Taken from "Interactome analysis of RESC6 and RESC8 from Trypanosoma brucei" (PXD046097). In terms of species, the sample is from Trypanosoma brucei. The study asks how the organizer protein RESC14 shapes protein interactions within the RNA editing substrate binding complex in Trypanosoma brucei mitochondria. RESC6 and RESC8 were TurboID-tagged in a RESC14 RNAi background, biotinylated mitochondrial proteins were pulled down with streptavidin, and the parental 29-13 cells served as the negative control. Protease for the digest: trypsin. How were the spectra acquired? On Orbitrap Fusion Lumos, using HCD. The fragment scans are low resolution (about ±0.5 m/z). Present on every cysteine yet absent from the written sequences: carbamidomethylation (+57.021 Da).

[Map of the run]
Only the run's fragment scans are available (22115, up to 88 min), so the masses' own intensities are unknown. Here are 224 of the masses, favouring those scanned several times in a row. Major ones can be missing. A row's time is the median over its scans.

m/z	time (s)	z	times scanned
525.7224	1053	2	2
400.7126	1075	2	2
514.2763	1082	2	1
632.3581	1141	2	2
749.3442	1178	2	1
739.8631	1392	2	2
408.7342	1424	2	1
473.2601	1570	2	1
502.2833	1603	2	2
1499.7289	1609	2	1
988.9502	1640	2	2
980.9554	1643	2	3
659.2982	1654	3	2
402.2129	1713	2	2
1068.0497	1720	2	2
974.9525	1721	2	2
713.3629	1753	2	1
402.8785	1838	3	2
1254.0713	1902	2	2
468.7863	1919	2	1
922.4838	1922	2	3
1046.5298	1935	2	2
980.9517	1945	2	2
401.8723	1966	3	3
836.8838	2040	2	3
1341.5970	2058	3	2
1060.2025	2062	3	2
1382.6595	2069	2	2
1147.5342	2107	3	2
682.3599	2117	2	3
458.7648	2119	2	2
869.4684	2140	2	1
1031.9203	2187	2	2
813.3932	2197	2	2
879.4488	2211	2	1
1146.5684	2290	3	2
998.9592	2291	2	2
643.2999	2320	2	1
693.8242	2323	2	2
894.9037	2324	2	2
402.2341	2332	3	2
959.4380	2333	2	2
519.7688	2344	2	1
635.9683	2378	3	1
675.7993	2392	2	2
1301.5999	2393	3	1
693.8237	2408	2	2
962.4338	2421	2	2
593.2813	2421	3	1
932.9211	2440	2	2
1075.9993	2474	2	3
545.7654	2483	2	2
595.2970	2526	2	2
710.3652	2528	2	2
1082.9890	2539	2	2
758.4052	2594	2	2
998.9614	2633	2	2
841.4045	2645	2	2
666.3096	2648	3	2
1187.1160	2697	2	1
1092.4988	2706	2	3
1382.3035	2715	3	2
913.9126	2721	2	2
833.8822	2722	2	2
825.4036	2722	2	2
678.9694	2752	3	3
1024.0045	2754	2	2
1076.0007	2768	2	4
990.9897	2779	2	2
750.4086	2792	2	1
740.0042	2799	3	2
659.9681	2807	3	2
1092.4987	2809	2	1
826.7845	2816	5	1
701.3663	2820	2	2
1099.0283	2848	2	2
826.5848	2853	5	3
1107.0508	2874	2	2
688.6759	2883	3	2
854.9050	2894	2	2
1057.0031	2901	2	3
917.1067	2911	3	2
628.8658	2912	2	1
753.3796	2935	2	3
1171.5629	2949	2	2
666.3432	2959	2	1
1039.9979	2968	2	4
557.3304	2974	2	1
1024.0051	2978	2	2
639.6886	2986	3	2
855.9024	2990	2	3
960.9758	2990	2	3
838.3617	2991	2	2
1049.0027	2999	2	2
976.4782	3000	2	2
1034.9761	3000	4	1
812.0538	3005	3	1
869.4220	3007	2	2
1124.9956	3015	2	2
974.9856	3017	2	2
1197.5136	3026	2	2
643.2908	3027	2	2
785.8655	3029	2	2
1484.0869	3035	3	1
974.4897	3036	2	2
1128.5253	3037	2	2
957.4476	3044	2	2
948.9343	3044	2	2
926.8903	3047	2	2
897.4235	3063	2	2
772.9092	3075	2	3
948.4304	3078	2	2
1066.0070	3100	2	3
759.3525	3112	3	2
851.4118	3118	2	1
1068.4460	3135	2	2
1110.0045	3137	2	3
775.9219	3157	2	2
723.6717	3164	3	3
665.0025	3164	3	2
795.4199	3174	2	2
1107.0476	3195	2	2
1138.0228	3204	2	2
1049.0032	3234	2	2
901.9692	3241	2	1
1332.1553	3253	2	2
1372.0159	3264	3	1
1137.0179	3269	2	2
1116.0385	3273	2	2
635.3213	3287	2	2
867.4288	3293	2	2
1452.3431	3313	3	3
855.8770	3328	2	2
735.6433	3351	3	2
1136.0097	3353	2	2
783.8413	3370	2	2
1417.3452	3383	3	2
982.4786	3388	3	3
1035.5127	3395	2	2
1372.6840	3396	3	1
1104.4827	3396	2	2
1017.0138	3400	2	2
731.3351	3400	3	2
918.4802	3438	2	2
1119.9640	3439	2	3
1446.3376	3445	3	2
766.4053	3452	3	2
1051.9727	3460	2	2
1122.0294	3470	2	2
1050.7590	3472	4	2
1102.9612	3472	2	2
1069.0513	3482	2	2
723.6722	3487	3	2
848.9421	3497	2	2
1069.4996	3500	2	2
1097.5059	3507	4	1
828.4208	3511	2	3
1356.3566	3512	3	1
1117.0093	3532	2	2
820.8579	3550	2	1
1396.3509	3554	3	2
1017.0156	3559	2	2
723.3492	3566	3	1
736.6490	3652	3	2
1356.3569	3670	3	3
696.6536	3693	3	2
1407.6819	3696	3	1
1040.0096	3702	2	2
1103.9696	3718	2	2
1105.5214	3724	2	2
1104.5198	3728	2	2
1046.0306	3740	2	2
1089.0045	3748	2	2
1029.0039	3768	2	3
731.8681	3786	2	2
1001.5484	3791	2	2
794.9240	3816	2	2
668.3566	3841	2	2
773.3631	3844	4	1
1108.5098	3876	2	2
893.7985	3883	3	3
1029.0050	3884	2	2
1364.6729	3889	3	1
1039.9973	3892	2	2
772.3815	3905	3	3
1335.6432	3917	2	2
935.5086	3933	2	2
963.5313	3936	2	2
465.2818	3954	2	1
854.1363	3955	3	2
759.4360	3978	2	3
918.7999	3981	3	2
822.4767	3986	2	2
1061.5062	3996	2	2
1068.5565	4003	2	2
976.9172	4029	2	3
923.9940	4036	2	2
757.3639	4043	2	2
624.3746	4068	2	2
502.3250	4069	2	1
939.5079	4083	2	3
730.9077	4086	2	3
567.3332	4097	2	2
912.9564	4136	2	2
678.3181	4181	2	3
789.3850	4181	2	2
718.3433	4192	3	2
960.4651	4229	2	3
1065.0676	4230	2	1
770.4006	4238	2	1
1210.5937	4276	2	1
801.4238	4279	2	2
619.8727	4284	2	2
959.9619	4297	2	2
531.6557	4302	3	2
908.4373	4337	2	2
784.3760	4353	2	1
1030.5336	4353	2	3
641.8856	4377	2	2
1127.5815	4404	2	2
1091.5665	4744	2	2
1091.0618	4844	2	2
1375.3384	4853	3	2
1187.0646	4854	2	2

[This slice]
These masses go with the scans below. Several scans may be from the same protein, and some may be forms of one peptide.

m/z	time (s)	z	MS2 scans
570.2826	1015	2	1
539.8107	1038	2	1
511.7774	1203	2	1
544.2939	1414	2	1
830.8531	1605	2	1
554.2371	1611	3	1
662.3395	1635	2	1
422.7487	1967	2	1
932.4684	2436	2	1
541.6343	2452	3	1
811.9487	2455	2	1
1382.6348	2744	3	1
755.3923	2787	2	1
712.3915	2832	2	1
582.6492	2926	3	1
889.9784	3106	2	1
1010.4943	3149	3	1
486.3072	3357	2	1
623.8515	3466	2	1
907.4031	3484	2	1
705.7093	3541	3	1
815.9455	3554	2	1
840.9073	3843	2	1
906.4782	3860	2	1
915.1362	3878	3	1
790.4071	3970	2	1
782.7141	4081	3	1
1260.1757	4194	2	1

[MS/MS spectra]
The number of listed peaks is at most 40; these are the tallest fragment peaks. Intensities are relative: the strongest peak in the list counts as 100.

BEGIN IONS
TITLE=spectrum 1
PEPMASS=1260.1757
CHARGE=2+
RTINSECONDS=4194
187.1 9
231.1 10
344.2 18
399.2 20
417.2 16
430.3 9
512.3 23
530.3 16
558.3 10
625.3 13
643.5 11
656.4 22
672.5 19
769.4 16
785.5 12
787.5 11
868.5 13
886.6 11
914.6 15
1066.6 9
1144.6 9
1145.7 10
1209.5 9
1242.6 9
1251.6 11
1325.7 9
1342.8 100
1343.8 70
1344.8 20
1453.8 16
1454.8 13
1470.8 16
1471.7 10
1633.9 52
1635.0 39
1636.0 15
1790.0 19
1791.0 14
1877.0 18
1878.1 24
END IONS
Candidate peptides:
* SVTELLSGVYQPTTEELNQGLLK (prob. 90%)
Marked peaks: 430.3: y4+, 558.3: y5+, 672.5: y6+, 785.5: y7+, 914.6: y8+, 1144.6: y10+, 1342.8: y12+, 1470.8: y13+, 1633.9: y14+, 1790.0: y16+, 1877.0: y17+, 187.1: b2+, 417.2: b4+, 530.3: b5+, 643.5: b6+, 787.5: b8+, 886.6: b9+, 1325.7: y12-NH3+, 1453.8: y13-NH3+, 399.2: b4-H2O+, 512.3: b5-H2O+, 625.3: b6-H2O+, 769.4: b8-H2O+, 868.5: b9-H2O+, 1343.8: y12+ isotope, 1454.8: y13-NH3+ isotope, 1471.7: y13+ isotope, 1635.0: y14+ isotope, 1791.0: y16+ isotope, 1878.1: y17+ isotope

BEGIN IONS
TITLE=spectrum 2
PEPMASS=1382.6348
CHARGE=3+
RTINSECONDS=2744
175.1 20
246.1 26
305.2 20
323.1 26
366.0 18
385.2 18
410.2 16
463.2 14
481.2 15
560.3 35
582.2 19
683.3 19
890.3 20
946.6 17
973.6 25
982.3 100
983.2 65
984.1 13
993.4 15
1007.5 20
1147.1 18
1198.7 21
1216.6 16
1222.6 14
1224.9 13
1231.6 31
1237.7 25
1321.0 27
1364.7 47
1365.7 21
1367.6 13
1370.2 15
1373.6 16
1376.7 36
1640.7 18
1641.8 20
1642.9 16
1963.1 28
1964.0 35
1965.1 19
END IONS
Candidate peptides:
* MSDLNFERPFFMEFGDFKNGYNREEAEAGINEAIR isolated at M+2 (prob. 30%)
* none of these (prob. 70%)
Marked peaks: 175.1: y1+, 993.4: b8+, 1237.7: b10+, 982.3: b16++, 1367.6: b11-NH3+

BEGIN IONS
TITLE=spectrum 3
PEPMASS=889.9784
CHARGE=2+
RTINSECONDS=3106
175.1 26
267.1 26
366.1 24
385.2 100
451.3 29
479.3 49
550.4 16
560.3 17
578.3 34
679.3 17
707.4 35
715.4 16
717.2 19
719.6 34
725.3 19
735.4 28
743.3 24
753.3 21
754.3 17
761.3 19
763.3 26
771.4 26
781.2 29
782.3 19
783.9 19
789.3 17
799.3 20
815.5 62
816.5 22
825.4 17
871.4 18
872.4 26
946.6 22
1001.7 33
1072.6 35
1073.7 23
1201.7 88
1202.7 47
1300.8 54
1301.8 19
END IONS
Candidate peptides:
* LVEHVEASVPAFDPLR (prob. 99%)
Marked peaks: 175.1: y1+, 385.2: y3+, 815.5: y7+, 1001.7: y9+, 1072.6: y10+, 1201.7: y11+, 1300.8: y12+, 719.6: y13++, 783.9: y14++, 479.3: b4+, 578.3: b5+, 707.4: b6+, 560.3: b5-H2O+, 946.6: b9-H2O+, 451.3: a4+, 550.4: a5+, 679.3: a6+, 816.5: y7+ isotope, 1073.7: y10+ isotope, 1202.7: y11+ isotope, 1301.8: y12+ isotope

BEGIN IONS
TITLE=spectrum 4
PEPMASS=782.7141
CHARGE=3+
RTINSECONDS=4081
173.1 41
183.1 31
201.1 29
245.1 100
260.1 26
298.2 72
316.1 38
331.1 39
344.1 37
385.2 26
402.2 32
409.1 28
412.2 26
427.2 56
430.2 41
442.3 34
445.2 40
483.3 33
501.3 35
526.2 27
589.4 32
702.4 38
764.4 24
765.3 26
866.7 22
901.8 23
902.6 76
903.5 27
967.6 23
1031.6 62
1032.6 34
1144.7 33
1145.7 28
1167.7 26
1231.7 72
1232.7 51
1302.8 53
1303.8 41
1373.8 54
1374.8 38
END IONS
Candidate peptides:
* EADEVASGDVAASLESLLM[+15.9949]SHAK (prob. 99%)
Marked peaks: 442.3: y4+, 589.4: y5+, 702.4: y6+, 902.6: y8+, 1031.6: y9+, 1144.7: y10+, 1231.7: y11+, 1302.8: y12+, 1373.8: y13+, 866.7: y17++, 901.8: y18++, 201.1: b2+, 316.1: b3+, 445.2: b4+, 183.1: b2-H2O+, 298.2: b3-H2O+, 427.2: b4-H2O+, 526.2: b5-H2O+, 173.1: a2+, 903.5: y8+ isotope, 1032.6: y9+ isotope, 1145.7: y10+ isotope, 1232.7: y11+ isotope, 1303.8: y12+ isotope, 1374.8: y13+ isotope

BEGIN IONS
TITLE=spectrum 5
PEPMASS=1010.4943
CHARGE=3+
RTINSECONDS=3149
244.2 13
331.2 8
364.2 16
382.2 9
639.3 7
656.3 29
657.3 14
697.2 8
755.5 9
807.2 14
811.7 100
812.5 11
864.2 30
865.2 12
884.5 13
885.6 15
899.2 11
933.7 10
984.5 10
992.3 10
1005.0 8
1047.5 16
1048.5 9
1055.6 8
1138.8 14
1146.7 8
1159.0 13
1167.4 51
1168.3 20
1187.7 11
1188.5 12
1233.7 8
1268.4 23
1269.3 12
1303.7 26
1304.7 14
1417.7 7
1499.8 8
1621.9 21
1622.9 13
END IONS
Candidate peptides:
* FSFLSDPSERHPPDALSVYEVPNNSPK (prob. 99%)
Marked peaks: 244.2: y2+, 331.2: y3+, 656.3: y6+, 755.5: y7+, 884.5: y8+, 1047.5: y9+, 1146.7: y10+, 1233.7: y11+, 1417.7: y13+, 864.2: y16++, 1167.4: y21++, 1268.4: y23++, 382.2: b3+, 697.2: b6+, 1303.7: b11+, 807.2: b14++, 899.2: b16++, 992.3: b18++, 1187.7: b21++, 639.3: y6-NH3+, 364.2: b3-H2O+, 933.7: b17-H2O++, 657.3: y6+ isotope, 1048.5: y9+ isotope, 1304.7: b11+ isotope

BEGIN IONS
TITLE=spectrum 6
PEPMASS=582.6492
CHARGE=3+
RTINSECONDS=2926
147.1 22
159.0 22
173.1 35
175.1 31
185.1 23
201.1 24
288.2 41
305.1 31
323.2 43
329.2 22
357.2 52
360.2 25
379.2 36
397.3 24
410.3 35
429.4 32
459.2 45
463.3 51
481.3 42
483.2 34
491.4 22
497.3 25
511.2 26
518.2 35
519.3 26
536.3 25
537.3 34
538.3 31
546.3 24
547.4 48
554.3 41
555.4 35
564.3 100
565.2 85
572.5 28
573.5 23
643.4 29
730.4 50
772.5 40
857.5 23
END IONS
Candidate peptides:
* RGVPSYQSVEAIVGQR (prob. 99%)
Marked peaks: 175.1: y1+, 360.2: y3+, 459.2: y4+, 572.5: y5+, 643.4: y6+, 772.5: y7+, 410.3: b4+, 497.3: b5+, 554.3: y5-H2O+, 857.5: b8-H2O+

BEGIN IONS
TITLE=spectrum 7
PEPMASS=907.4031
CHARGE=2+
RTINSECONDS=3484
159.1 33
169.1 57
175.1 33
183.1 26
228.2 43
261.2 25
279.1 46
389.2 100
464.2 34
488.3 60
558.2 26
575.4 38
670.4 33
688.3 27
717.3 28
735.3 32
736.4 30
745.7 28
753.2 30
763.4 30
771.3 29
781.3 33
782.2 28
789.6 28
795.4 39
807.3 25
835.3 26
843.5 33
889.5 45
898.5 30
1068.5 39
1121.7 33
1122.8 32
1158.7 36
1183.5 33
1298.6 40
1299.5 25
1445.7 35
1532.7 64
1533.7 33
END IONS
Candidate peptides:
* APISFDDCISMICER (prob. 99%)
Marked peaks: 175.1: y1+, 464.2: y3+, 795.4: y6+, 1068.5: y8+, 1183.5: y9+, 1298.6: y10+, 1445.7: y11+, 1532.7: y12+, 169.1: b2+, 488.3: a5+, 898.5: parent-H2O++, 1299.5: y10+ isotope, 1533.7: y12+ isotope

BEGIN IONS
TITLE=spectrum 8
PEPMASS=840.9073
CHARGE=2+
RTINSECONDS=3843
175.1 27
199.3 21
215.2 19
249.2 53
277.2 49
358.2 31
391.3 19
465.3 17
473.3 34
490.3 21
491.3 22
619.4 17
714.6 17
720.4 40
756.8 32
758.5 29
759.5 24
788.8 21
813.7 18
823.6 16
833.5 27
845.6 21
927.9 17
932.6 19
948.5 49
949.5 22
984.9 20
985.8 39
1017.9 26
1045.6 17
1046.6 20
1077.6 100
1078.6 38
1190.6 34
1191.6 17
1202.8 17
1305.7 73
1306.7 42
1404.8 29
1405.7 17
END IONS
Candidate peptides:
* EFVDIEDLTEVTDR (prob. 99%)
Marked peaks: 175.1: y1+, 391.3: y3+, 490.3: y4+, 619.4: y5+, 720.4: y6+, 833.5: y7+, 948.5: y8+, 1077.6: y9+, 1190.6: y10+, 1305.7: y11+, 1404.8: y12+, 277.2: b2+, 491.3: b4+, 1191.6: b10+, 358.2: b3-H2O+, 473.3: b4-H2O+, 249.2: a2+, 949.5: y8+ isotope, 1078.6: y9+ isotope, 1306.7: y11+ isotope, 1405.7: y12+ isotope

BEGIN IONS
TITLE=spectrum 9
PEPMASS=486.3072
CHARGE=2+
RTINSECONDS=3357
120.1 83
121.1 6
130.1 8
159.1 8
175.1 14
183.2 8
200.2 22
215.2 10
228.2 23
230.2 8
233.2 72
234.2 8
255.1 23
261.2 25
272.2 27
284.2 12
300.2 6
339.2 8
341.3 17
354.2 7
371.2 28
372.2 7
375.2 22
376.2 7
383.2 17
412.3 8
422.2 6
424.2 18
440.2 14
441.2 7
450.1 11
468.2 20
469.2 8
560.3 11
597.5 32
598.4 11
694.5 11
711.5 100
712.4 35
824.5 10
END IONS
Candidate peptides:
* FLNIIVPR (prob. 95%)
Marked peaks: 175.1: y1+, 272.2: y2+, 371.2: y3+, 597.5: y5+, 711.5: y6+, 824.5: y7+, 261.2: b2+, 375.2: b3+, 255.1: y2-NH3+, 354.2: y3-NH3+, 694.5: y6-NH3+, 233.2: a2+, 372.2: y3+ isotope, 376.2: b3+ isotope, 598.4: y5+ isotope, 712.4: y6+ isotope

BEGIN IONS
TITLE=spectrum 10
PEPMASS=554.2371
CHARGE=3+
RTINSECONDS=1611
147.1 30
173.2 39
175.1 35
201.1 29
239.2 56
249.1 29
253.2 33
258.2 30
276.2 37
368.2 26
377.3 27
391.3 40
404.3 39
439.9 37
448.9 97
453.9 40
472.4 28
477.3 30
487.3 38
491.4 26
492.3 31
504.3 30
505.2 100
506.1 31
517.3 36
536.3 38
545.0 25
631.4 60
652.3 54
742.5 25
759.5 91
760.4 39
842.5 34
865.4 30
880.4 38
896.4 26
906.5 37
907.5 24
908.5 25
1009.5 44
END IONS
Candidate peptides:
* HTEHFEDICSEEK (prob. 99%)
Marked peaks: 147.1: y1+, 276.2: y2+, 492.3: y4+, 880.4: y7+, 239.2: b2+, 368.2: b3+, 253.2: b4++, 391.3: b6++, 896.4: b7+, 448.9: b7++, 258.2: y2-H2O+, 487.3: b4-H2O+, 652.3: y5+ or b5+, 1009.5: y8+ or b8+

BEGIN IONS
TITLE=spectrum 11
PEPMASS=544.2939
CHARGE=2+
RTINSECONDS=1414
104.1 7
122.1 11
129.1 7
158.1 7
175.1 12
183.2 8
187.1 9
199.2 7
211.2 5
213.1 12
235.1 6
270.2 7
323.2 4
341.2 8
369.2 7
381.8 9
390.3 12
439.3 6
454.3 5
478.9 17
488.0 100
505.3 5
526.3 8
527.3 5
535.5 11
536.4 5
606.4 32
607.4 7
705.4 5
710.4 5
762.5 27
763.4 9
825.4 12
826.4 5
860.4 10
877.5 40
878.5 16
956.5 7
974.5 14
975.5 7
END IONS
Candidate peptides:
* LPDGVTDSKR (prob. 99%)
Marked peaks: 175.1: y1+, 390.3: y3+, 505.3: y4+, 606.4: y5+, 705.4: y6+, 762.5: y7+, 381.8: y7++, 877.5: y8+, 439.3: y8++, 974.5: y9+, 488.0: y9++, 211.2: b2+, 158.1: y1-NH3+, 860.4: y8-NH3+, 956.5: y9-H2O+, 478.9: y9-H2O++, 183.2: a2+, 454.3: a5+, 535.5: parent-H2O++, 607.4: y5+ isotope, 763.4: y7+ isotope, 878.5: y8+ isotope, 975.5: y9+ isotope

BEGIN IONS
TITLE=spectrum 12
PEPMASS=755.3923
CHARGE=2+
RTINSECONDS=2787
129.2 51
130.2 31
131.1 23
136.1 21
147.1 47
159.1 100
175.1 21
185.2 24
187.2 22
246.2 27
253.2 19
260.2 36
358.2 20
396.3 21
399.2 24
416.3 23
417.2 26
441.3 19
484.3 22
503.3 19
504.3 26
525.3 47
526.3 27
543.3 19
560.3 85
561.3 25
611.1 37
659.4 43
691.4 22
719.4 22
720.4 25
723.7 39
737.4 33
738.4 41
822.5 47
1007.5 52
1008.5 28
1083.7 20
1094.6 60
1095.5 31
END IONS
Candidate peptides:
* AAM[+15.9949]HYEYIVGVIK (prob. 99%)
Marked peaks: 147.1: y1+, 260.2: y2+, 416.3: y4+, 396.3: y7++, 1083.7: y9+, 611.1: y10++, 719.4: b6+, 1094.6: b9+, 129.2: y1-H2O+, 399.2: a4+ or y4-NH3+, 136.1: imm Y, 1095.5: b9+ isotope

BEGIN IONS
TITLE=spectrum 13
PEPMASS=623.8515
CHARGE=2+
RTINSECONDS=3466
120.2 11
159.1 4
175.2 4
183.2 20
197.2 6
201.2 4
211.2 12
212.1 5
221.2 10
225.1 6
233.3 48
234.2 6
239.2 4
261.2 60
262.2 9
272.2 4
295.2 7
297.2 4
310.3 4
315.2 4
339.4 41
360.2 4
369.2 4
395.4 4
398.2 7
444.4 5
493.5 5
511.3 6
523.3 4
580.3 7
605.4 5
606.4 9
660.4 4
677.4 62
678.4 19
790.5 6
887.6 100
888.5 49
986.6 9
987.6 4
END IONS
Candidate peptides:
* LFVPLPGAYGGR (prob. 99%)
Marked peaks: 175.2: y1+, 523.3: y5+, 580.3: y6+, 677.4: y7+, 339.4: y7++, 790.5: y8+, 887.6: y9+, 444.4: y9++, 986.6: y10+, 261.2: b2+, 360.2: b3+, 272.2: y3-NH3+, 660.4: y7-NH3+, 233.3: a2+, 120.2: imm F, 678.4: y7+ isotope, 888.5: y9+ isotope

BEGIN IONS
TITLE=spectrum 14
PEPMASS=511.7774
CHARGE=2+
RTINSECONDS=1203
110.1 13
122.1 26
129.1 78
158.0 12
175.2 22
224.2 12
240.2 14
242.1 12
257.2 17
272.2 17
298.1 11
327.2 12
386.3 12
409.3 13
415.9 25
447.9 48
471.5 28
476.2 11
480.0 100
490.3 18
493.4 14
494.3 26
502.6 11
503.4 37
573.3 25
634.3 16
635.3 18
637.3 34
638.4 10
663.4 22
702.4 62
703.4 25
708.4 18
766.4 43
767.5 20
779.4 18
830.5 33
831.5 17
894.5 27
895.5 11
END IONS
Candidate peptides:
* KKEM[+15.9949]FAPR (prob. 99%)
Marked peaks: 175.2: y1+, 272.2: y2+, 490.3: y4+, 637.3: y5+, 766.4: y6+, 894.5: y7+, 447.9: y7++, 257.2: b2+, 386.3: b3+, 158.0: y1-NH3+, 240.2: b2-NH3+, 663.4: b5-NH3+, 830.5: b7-H2O+, 638.4: y5+ isotope, 767.5: y6+ isotope, 831.5: b7-H2O+ isotope, 895.5: y7+ isotope

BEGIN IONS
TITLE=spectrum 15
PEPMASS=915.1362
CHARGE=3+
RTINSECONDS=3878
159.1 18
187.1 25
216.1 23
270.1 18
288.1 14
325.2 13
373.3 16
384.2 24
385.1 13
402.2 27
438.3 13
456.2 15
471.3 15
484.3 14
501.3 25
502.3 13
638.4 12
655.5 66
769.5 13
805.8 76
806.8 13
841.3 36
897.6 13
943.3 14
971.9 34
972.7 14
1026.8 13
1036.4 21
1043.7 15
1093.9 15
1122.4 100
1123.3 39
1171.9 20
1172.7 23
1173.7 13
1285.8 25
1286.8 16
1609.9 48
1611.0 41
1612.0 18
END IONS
Candidate peptides: not identified

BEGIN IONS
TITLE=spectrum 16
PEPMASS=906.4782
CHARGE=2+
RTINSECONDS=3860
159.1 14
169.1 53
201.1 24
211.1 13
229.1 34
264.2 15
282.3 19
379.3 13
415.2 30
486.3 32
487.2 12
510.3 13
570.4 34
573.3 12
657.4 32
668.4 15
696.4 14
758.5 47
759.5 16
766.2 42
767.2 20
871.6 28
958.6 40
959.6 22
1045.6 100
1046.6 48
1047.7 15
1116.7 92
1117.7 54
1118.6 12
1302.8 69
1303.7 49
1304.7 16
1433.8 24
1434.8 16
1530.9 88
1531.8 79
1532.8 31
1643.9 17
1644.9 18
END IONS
Candidate peptides:
* APLPMWASSLTSPQLGR (prob. 99%)
Marked peaks: 570.4: y5+, 657.4: y6+, 758.5: y7+, 871.6: y8+, 958.6: y9+, 1045.6: y10+, 1116.7: y11+, 1302.8: y12+, 1433.8: y13+, 1530.9: y14+, 766.2: y14++, 1643.9: y15+, 169.1: b2+, 282.3: b3+, 379.3: b4+, 510.3: b5+, 696.4: b6+, 264.2: b3-H2O+, 668.4: a6+, 159.1: imm W, 759.5: y7+ isotope, 959.6: y9+ isotope, 1046.6: y10+ isotope, 1117.7: y11+ isotope, 1303.7: y12+ isotope, 1434.8: y13+ isotope, 1531.8: y14+ isotope, 1644.9: y15+ isotope

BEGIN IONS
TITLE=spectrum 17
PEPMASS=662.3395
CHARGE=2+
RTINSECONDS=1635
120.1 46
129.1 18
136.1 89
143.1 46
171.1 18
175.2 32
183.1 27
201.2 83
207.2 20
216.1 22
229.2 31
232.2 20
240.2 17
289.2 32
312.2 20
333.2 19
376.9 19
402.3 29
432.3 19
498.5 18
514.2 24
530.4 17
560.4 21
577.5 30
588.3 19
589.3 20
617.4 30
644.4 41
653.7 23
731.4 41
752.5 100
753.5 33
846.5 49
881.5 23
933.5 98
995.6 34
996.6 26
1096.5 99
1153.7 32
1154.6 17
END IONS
Candidate peptides:
* GISANEPTHLER (prob. 90%)
Marked peaks: 175.2: y1+, 752.5: y6+, 376.9: y6++, 881.5: y7+, 995.6: y8+, 498.5: y8++, 1153.7: y10+, 577.5: y10++, 171.1: b2+, 432.3: y7-H2O++, 240.2: b3-H2O+, 143.1: a2+, 653.7: parent-H2O++, 753.5: y6+ isotope, 996.6: y8+ isotope, 1154.6: y10+ isotope

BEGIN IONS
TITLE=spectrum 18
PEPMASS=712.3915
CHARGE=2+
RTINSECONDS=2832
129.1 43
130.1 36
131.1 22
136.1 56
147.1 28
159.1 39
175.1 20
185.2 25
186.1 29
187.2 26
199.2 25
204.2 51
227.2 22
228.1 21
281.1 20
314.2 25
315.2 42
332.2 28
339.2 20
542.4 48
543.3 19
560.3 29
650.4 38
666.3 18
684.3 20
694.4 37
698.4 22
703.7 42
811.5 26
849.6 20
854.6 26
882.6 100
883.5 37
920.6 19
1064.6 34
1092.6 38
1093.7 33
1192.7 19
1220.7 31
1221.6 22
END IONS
Candidate peptides:
* RPEWELAPLQGK (prob. 99%)
Marked peaks: 147.1: y1+, 204.2: y2+, 332.2: y3+, 542.4: y5+, 698.4: b5+, 811.5: b6+, 882.6: b7+, 1092.6: b9+, 1220.7: b10+, 186.1: y2-H2O+, 314.2: y3-H2O+, 129.1: a1+, 1192.7: a10+, 703.7: parent-H2O++, 159.1: imm W, 543.3: y5+ isotope, 883.5: b7+ isotope, 1093.7: b9+ isotope, 1221.6: b10+ isotope

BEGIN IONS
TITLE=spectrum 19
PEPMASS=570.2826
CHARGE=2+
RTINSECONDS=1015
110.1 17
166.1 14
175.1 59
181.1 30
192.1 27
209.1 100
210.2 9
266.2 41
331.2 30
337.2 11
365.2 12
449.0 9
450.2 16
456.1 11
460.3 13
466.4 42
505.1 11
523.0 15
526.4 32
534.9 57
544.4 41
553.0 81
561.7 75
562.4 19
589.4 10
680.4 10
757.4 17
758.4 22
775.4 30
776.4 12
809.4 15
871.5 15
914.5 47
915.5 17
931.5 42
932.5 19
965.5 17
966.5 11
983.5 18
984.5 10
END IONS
Candidate peptides:
* AHGVGEEERR (prob. 99%)
Marked peaks: 175.1: y1+, 331.2: y2+, 460.3: y3+, 589.4: y4+, 775.4: y6+, 931.5: y8+, 466.4: y8++, 534.9: y9++, 209.1: b2+, 266.2: b3+, 365.2: b4+, 680.4: b7+, 809.4: b8+, 965.5: b9+, 757.4: y6-H2O+, 758.4: y6-NH3+, 914.5: y8-NH3+, 192.1: b2-NH3+, 181.1: a2+, 337.2: a4+, 561.7: parent-H2O++, 110.1: imm H, 776.4: y6+ isotope, 915.5: y8-NH3+ isotope, 932.5: y8+ isotope, 966.5: b9+ isotope

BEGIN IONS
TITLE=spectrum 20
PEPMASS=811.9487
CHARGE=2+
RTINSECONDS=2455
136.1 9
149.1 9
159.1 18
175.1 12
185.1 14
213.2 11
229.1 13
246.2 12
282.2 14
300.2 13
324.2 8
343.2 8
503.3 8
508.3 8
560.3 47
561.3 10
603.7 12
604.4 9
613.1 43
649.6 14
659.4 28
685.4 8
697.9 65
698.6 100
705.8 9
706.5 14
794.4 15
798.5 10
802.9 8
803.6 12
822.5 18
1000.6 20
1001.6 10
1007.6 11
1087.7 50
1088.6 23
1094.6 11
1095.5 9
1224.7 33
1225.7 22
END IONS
Candidate peptides:
* LVSVHSSDILQTAPR (prob. 99%)
Marked peaks: 175.1: y1+, 343.2: y3+, 685.4: y6+, 798.5: y7+, 1000.6: y9+, 1087.7: y10+, 1224.7: y11+, 613.1: y11++, 213.2: b2+, 300.2: b3+, 282.2: b3-H2O+, 185.1: a2+, 508.3: a5+, 802.9: parent-H2O++, 1001.6: y9+ isotope, 1088.6: y10+ isotope, 1225.7: y11+ isotope

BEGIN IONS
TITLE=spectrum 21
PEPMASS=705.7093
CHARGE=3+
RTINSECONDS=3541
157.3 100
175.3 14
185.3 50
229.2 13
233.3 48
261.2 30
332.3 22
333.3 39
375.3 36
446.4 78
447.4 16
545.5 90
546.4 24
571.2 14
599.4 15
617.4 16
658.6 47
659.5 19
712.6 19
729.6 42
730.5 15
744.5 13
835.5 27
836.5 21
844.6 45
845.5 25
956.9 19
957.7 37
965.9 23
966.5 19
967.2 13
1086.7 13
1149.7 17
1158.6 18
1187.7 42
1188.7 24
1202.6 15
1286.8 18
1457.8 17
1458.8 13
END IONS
Candidate peptides:
* AIENYTHVTELDALVLSAR (prob. 99%)
Marked peaks: 175.3: y1+, 333.3: y3+, 446.4: y4+, 545.5: y5+, 658.6: y6+, 729.6: y7+, 844.6: y8+, 957.7: y9+, 1086.7: y10+, 1187.7: y11+, 1286.8: y12+, 712.6: y13++, 965.9: y17++, 185.3: b2+, 1158.6: b10+, 1457.8: b13+, 229.2: y2-NH3+, 157.3: a2+ or y1-H2O+, 571.2: b10-H2O++ or b10-NH3++, 835.5: b15++ or y15-H2O++, 447.4: y4+ isotope, 546.4: y5+ isotope, 659.5: y6+ isotope, 730.5: y7+ isotope, 845.5: y8+ isotope, 1188.7: y11+ isotope, 1458.8: b13+ isotope

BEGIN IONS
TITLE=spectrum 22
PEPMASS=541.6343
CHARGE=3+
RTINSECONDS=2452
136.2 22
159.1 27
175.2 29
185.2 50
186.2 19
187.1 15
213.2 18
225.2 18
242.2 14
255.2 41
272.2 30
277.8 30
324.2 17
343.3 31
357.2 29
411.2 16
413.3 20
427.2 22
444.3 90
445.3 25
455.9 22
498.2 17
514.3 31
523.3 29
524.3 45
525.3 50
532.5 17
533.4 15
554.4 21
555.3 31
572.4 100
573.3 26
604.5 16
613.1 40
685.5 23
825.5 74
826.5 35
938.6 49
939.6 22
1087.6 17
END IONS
The same neutral mass as scan 20, at another charge and at about the same time. The peaks in common include scan 20's b2+, y1+, y3+, y6+, y10+ and y11++.
Candidate peptides:
* LVSVHSSDILQTAPR (prob. 99%)
Marked peaks: 175.2: y1+, 272.2: y2+, 343.3: y3+, 444.3: y4+, 572.4: y5+, 685.5: y6+, 1087.6: y10+, 613.1: y11++, 213.2: b2+, 825.5: b8+, 413.3: b8++, 938.6: b9+, 255.2: y2-NH3+, 427.2: y4-NH3+, 554.4: y5-H2O+, 555.3: y5-NH3+, 185.2: a2+, 445.3: y4+ isotope, 573.3: y5+ isotope, 826.5: b8+ isotope, 939.6: b9+ isotope

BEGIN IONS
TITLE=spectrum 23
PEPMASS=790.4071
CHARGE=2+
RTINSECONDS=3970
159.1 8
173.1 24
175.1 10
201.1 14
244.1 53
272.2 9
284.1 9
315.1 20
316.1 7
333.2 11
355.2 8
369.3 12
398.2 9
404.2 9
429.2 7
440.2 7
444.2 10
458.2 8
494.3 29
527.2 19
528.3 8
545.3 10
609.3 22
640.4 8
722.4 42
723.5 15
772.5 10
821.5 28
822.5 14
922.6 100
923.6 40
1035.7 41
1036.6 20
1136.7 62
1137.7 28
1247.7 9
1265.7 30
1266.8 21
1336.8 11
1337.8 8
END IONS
Candidate peptides:
* DGAAETITVLDTFAR (prob. 99%)
Marked peaks: 175.1: y1+, 494.3: y4+, 609.3: y5+, 722.4: y6+, 821.5: y7+, 922.6: y8+, 1035.7: y9+, 1136.7: y10+, 1265.7: y11+, 1336.8: y12+, 173.1: b2+, 244.1: b3+, 315.1: b4+, 444.2: b5+, 545.3: b6+, 1247.7: y11-H2O+, 527.2: b6-H2O+, 640.4: b7-H2O+, 528.3: b6-H2O+ isotope, 723.5: y6+ isotope, 822.5: y7+ isotope, 923.6: y8+ isotope, 1036.6: y9+ isotope, 1137.7: y10+ isotope, 1266.8: y11+ isotope, 1337.8: y12+ isotope

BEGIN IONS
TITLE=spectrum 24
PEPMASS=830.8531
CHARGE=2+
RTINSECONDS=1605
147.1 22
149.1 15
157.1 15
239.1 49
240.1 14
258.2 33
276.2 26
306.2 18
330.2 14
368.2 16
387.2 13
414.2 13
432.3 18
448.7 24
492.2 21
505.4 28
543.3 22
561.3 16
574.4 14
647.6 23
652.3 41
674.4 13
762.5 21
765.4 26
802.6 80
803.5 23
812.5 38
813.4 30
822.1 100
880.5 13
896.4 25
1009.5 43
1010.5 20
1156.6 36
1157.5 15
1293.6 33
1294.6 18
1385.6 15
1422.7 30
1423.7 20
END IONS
Same neutral mass as scan 10, in a different charge state and at about the same time. The peaks in common include that scan's b2+, b3+, b7+, b7++, y1+, y2+, y4+ and y7+.
Candidate peptides:
* HTEHFEDICSEEK (prob. 99%)
Marked peaks: 147.1: y1+, 276.2: y2+, 492.2: y4+, 765.4: y6+, 880.5: y7+, 1009.5: y8+, 1156.6: y9+, 1293.6: y10+, 647.6: y10++, 1422.7: y11+, 762.5: y12++, 239.1: b2+, 368.2: b3+, 896.4: b7+, 448.7: b7++, 1385.6: b11+, 258.2: y2-H2O+, 387.2: y3-H2O+, 652.3: y5+ or b5+, 822.1: parent-H2O++, 1010.5: y8+ isotope, 1157.5: y9+ isotope, 1294.6: y10+ isotope, 1423.7: y11+ isotope

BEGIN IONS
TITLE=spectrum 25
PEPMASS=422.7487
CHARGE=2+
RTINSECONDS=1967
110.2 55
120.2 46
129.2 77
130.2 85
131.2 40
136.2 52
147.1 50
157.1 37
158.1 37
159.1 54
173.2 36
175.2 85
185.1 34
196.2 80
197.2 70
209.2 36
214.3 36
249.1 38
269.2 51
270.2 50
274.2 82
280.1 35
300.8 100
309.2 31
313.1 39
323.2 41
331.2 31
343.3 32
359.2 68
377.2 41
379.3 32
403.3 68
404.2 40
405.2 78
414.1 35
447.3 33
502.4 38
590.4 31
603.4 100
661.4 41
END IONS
Candidate peptides:
* QLTVEVR (prob. 99%)
Marked peaks: 175.2: y1+, 274.2: y2+, 403.3: y3+, 502.4: y4+, 603.4: y5+, 343.3: b3+, 157.1: y1-H2O+, 214.3: a2+, 414.1: parent-H2O++

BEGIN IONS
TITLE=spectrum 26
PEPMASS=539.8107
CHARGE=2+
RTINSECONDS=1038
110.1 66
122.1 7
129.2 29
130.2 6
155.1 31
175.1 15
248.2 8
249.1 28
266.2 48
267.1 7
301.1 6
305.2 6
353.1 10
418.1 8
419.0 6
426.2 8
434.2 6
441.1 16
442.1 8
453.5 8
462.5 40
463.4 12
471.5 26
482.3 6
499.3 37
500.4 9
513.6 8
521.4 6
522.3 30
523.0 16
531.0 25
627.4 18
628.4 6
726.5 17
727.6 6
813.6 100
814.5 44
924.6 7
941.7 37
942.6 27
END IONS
Candidate peptides:
* HQSVKPVQR (prob. 99%)
Marked peaks: 175.1: y1+, 499.3: y4+, 627.4: y5+, 726.5: y6+, 813.6: y7+, 941.7: y8+, 471.5: y8++, 266.2: b2+, 353.1: b3+, 482.3: y4-NH3+, 924.6: y8-NH3+, 462.5: y8-H2O++, 248.2: b2-H2O+, 249.1: b2-NH3+, 434.2: b4-H2O+, 531.0: parent-H2O++, 500.4: y4+ isotope, 628.4: y5+ isotope, 727.6: y6+ isotope, 814.5: y7+ isotope, 942.6: y8+ isotope

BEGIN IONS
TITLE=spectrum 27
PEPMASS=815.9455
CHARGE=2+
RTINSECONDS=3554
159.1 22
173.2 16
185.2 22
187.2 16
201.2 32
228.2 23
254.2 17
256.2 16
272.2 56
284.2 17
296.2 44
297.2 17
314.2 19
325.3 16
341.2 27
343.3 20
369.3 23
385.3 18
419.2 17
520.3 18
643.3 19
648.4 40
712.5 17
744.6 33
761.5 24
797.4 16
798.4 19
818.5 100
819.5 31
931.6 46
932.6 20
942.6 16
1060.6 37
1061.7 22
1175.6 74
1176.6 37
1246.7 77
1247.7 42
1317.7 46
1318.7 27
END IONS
Candidate peptides:
* LSLAADELGIQTFPR (prob. 99%)
Marked peaks: 272.2: y2+, 419.2: y3+, 520.3: y4+, 648.4: y5+, 761.5: y6+, 818.5: y7+, 931.6: y8+, 1060.6: y9+, 1175.6: y10+, 1246.7: y11+, 1317.7: y12+, 201.2: b2+, 314.2: b3+, 385.3: b4+, 254.2: y2-H2O+, 296.2: b3-H2O+, 173.2: a2+, 819.5: y7+ isotope, 932.6: y8+ isotope, 1061.7: y9+ isotope, 1176.6: y10+ isotope, 1247.7: y11+ isotope, 1318.7: y12+ isotope

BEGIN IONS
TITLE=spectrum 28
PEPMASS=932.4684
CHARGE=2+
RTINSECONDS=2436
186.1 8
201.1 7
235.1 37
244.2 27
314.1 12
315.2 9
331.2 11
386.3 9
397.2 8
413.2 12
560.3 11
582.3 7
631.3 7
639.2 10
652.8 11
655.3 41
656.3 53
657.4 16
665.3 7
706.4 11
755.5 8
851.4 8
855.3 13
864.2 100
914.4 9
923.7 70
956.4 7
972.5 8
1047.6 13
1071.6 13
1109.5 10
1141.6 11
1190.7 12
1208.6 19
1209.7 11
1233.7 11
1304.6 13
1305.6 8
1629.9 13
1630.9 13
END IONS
Against scan 5, this peptide measures about 1165.54 Da lighter. Recurring here: scan 5's y2+, y3+, y6+, y7+, y9+, y11+ and y16++.
Candidate peptides:
* HPPDALSVYEVPNNSPK (prob. 95%)
Marked peaks: 244.2: y2+, 331.2: y3+, 656.3: y6+, 755.5: y7+, 1047.6: y9+, 1233.7: y11+, 1629.9: y15+, 864.2: y16++, 235.1: b2+, 631.3: b6+, 1109.5: b10+, 1208.6: b11+, 1305.6: b12+, 639.2: y6-NH3+, 1190.7: b11-H2O+, 314.1: b3-H2O+ or y3-NH3+, 923.7: parent-H2O++, 657.4: y6+ isotope, 1209.7: b11+ isotope, 1630.9: y15+ isotope

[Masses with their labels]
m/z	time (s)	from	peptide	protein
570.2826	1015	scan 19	AHGVGEEERR	Pyruvate, phosphate dikinase (Q385E1)
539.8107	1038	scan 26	HQSVKPVQR	Tb08.11J15.150
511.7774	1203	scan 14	KKEM[+15.9949]FAPR	Tb04.1D20.170
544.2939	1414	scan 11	LPDGVTDSKR	Tb03.26J7.370
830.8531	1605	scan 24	HTEHFEDICSEEK	Tb04.1D20.170
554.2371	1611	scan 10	HTEHFEDICSEEK	Tb04.1D20.170
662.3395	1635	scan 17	GISANEPTHLER	TRUD domain-containing protein (Q389B8)
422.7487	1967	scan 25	QLTVEVR	Tb03.26J7.370
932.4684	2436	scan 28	HPPDALSVYEVPNNSPK	Tb04.1D20.170
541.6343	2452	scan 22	LVSVHSSDILQTAPR	Tb03.26J7.370
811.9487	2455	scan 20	LVSVHSSDILQTAPR	Tb03.26J7.370
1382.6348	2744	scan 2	MSDLNFERPFFMEFGDFKNGYNREEAEAGINEAIR isolated at M+2 (only a guess)	-
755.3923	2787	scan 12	AAM[+15.9949]HYEYIVGVIK	Tb03.26J7.370
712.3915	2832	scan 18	RPEWELAPLQGK	Tb08.11J15.150
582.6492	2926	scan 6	RGVPSYQSVEAIVGQR	Tb04.1D20.170
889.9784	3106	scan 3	LVEHVEASVPAFDPLR	Tb03.26J7.370
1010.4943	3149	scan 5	FSFLSDPSERHPPDALSVYEVPNNSPK	Tb04.1D20.170
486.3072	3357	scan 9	FLNIIVPR	Tb03.26J7.370
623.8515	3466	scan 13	LFVPLPGAYGGR	Tb03.26J7.370
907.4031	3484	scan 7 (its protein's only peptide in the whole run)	APISFDDCISMICER	GTP-binding protein, putative (Q38E75) (rests on one peptide)
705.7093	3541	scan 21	AIENYTHVTELDALVLSAR	Tb03.26J7.370
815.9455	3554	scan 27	LSLAADELGIQTFPR	PIN domain-containing protein (Q381G1)
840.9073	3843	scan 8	EFVDIEDLTEVTDR	TRUD domain-containing protein (Q389B8)
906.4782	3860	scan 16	APLPMWASSLTSPQLGR	Tb04.1D20.170
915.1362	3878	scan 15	not assigned	-
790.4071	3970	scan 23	DGAAETITVLDTFAR	Tb03.26J7.370
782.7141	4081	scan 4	EADEVASGDVAASLESLLM[+15.9949]SHAK	Tb03.26J7.370
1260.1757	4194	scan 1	SVTELLSGVYQPTTEELNQGLLK	PIN domain-containing protein (Q381G1)

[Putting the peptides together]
- Scans 1 and 27: 2 peptides of PIN domain-containing protein (Tb11.01.7930, Q381G1). These scans cover residues 74-96 and 578-592 of its 606 residues.
- Scans 3, 4, 9, 11, 12, 13, 20, 21, 22, 23 and 25: 10 peptides of REH2 DRSM domain-containing protein (Tb03.26J7.370, Q580M1). These scans cover residues 133-147, 174-180, 197-208, 474-515, 929-943, 1200-1212, 1216-1225, 1552-1559 and 1563-1578 of its 1809 residues.
- Scans 5, 6, 10, 14, 16, 24 and 28: 6 peptides of SET domain-containing protein (Tb04.1D20.170, Q57Y34). These scans cover residues 31-38, 63-106, 233-248 and 408-420 of its 563 residues.
- Scans 8 and 17: 2 peptides of TRUD domain-containing protein (Tb10.389.1490, Q389B8). These scans cover residues 367-378 and 721-734 of its 792 residues.
- Scans 18 and 26: 2 peptides of Uncharacterized protein (Tb08.11J15.150, Q57YP1). These scans cover residues 213-233 of its 236 residues.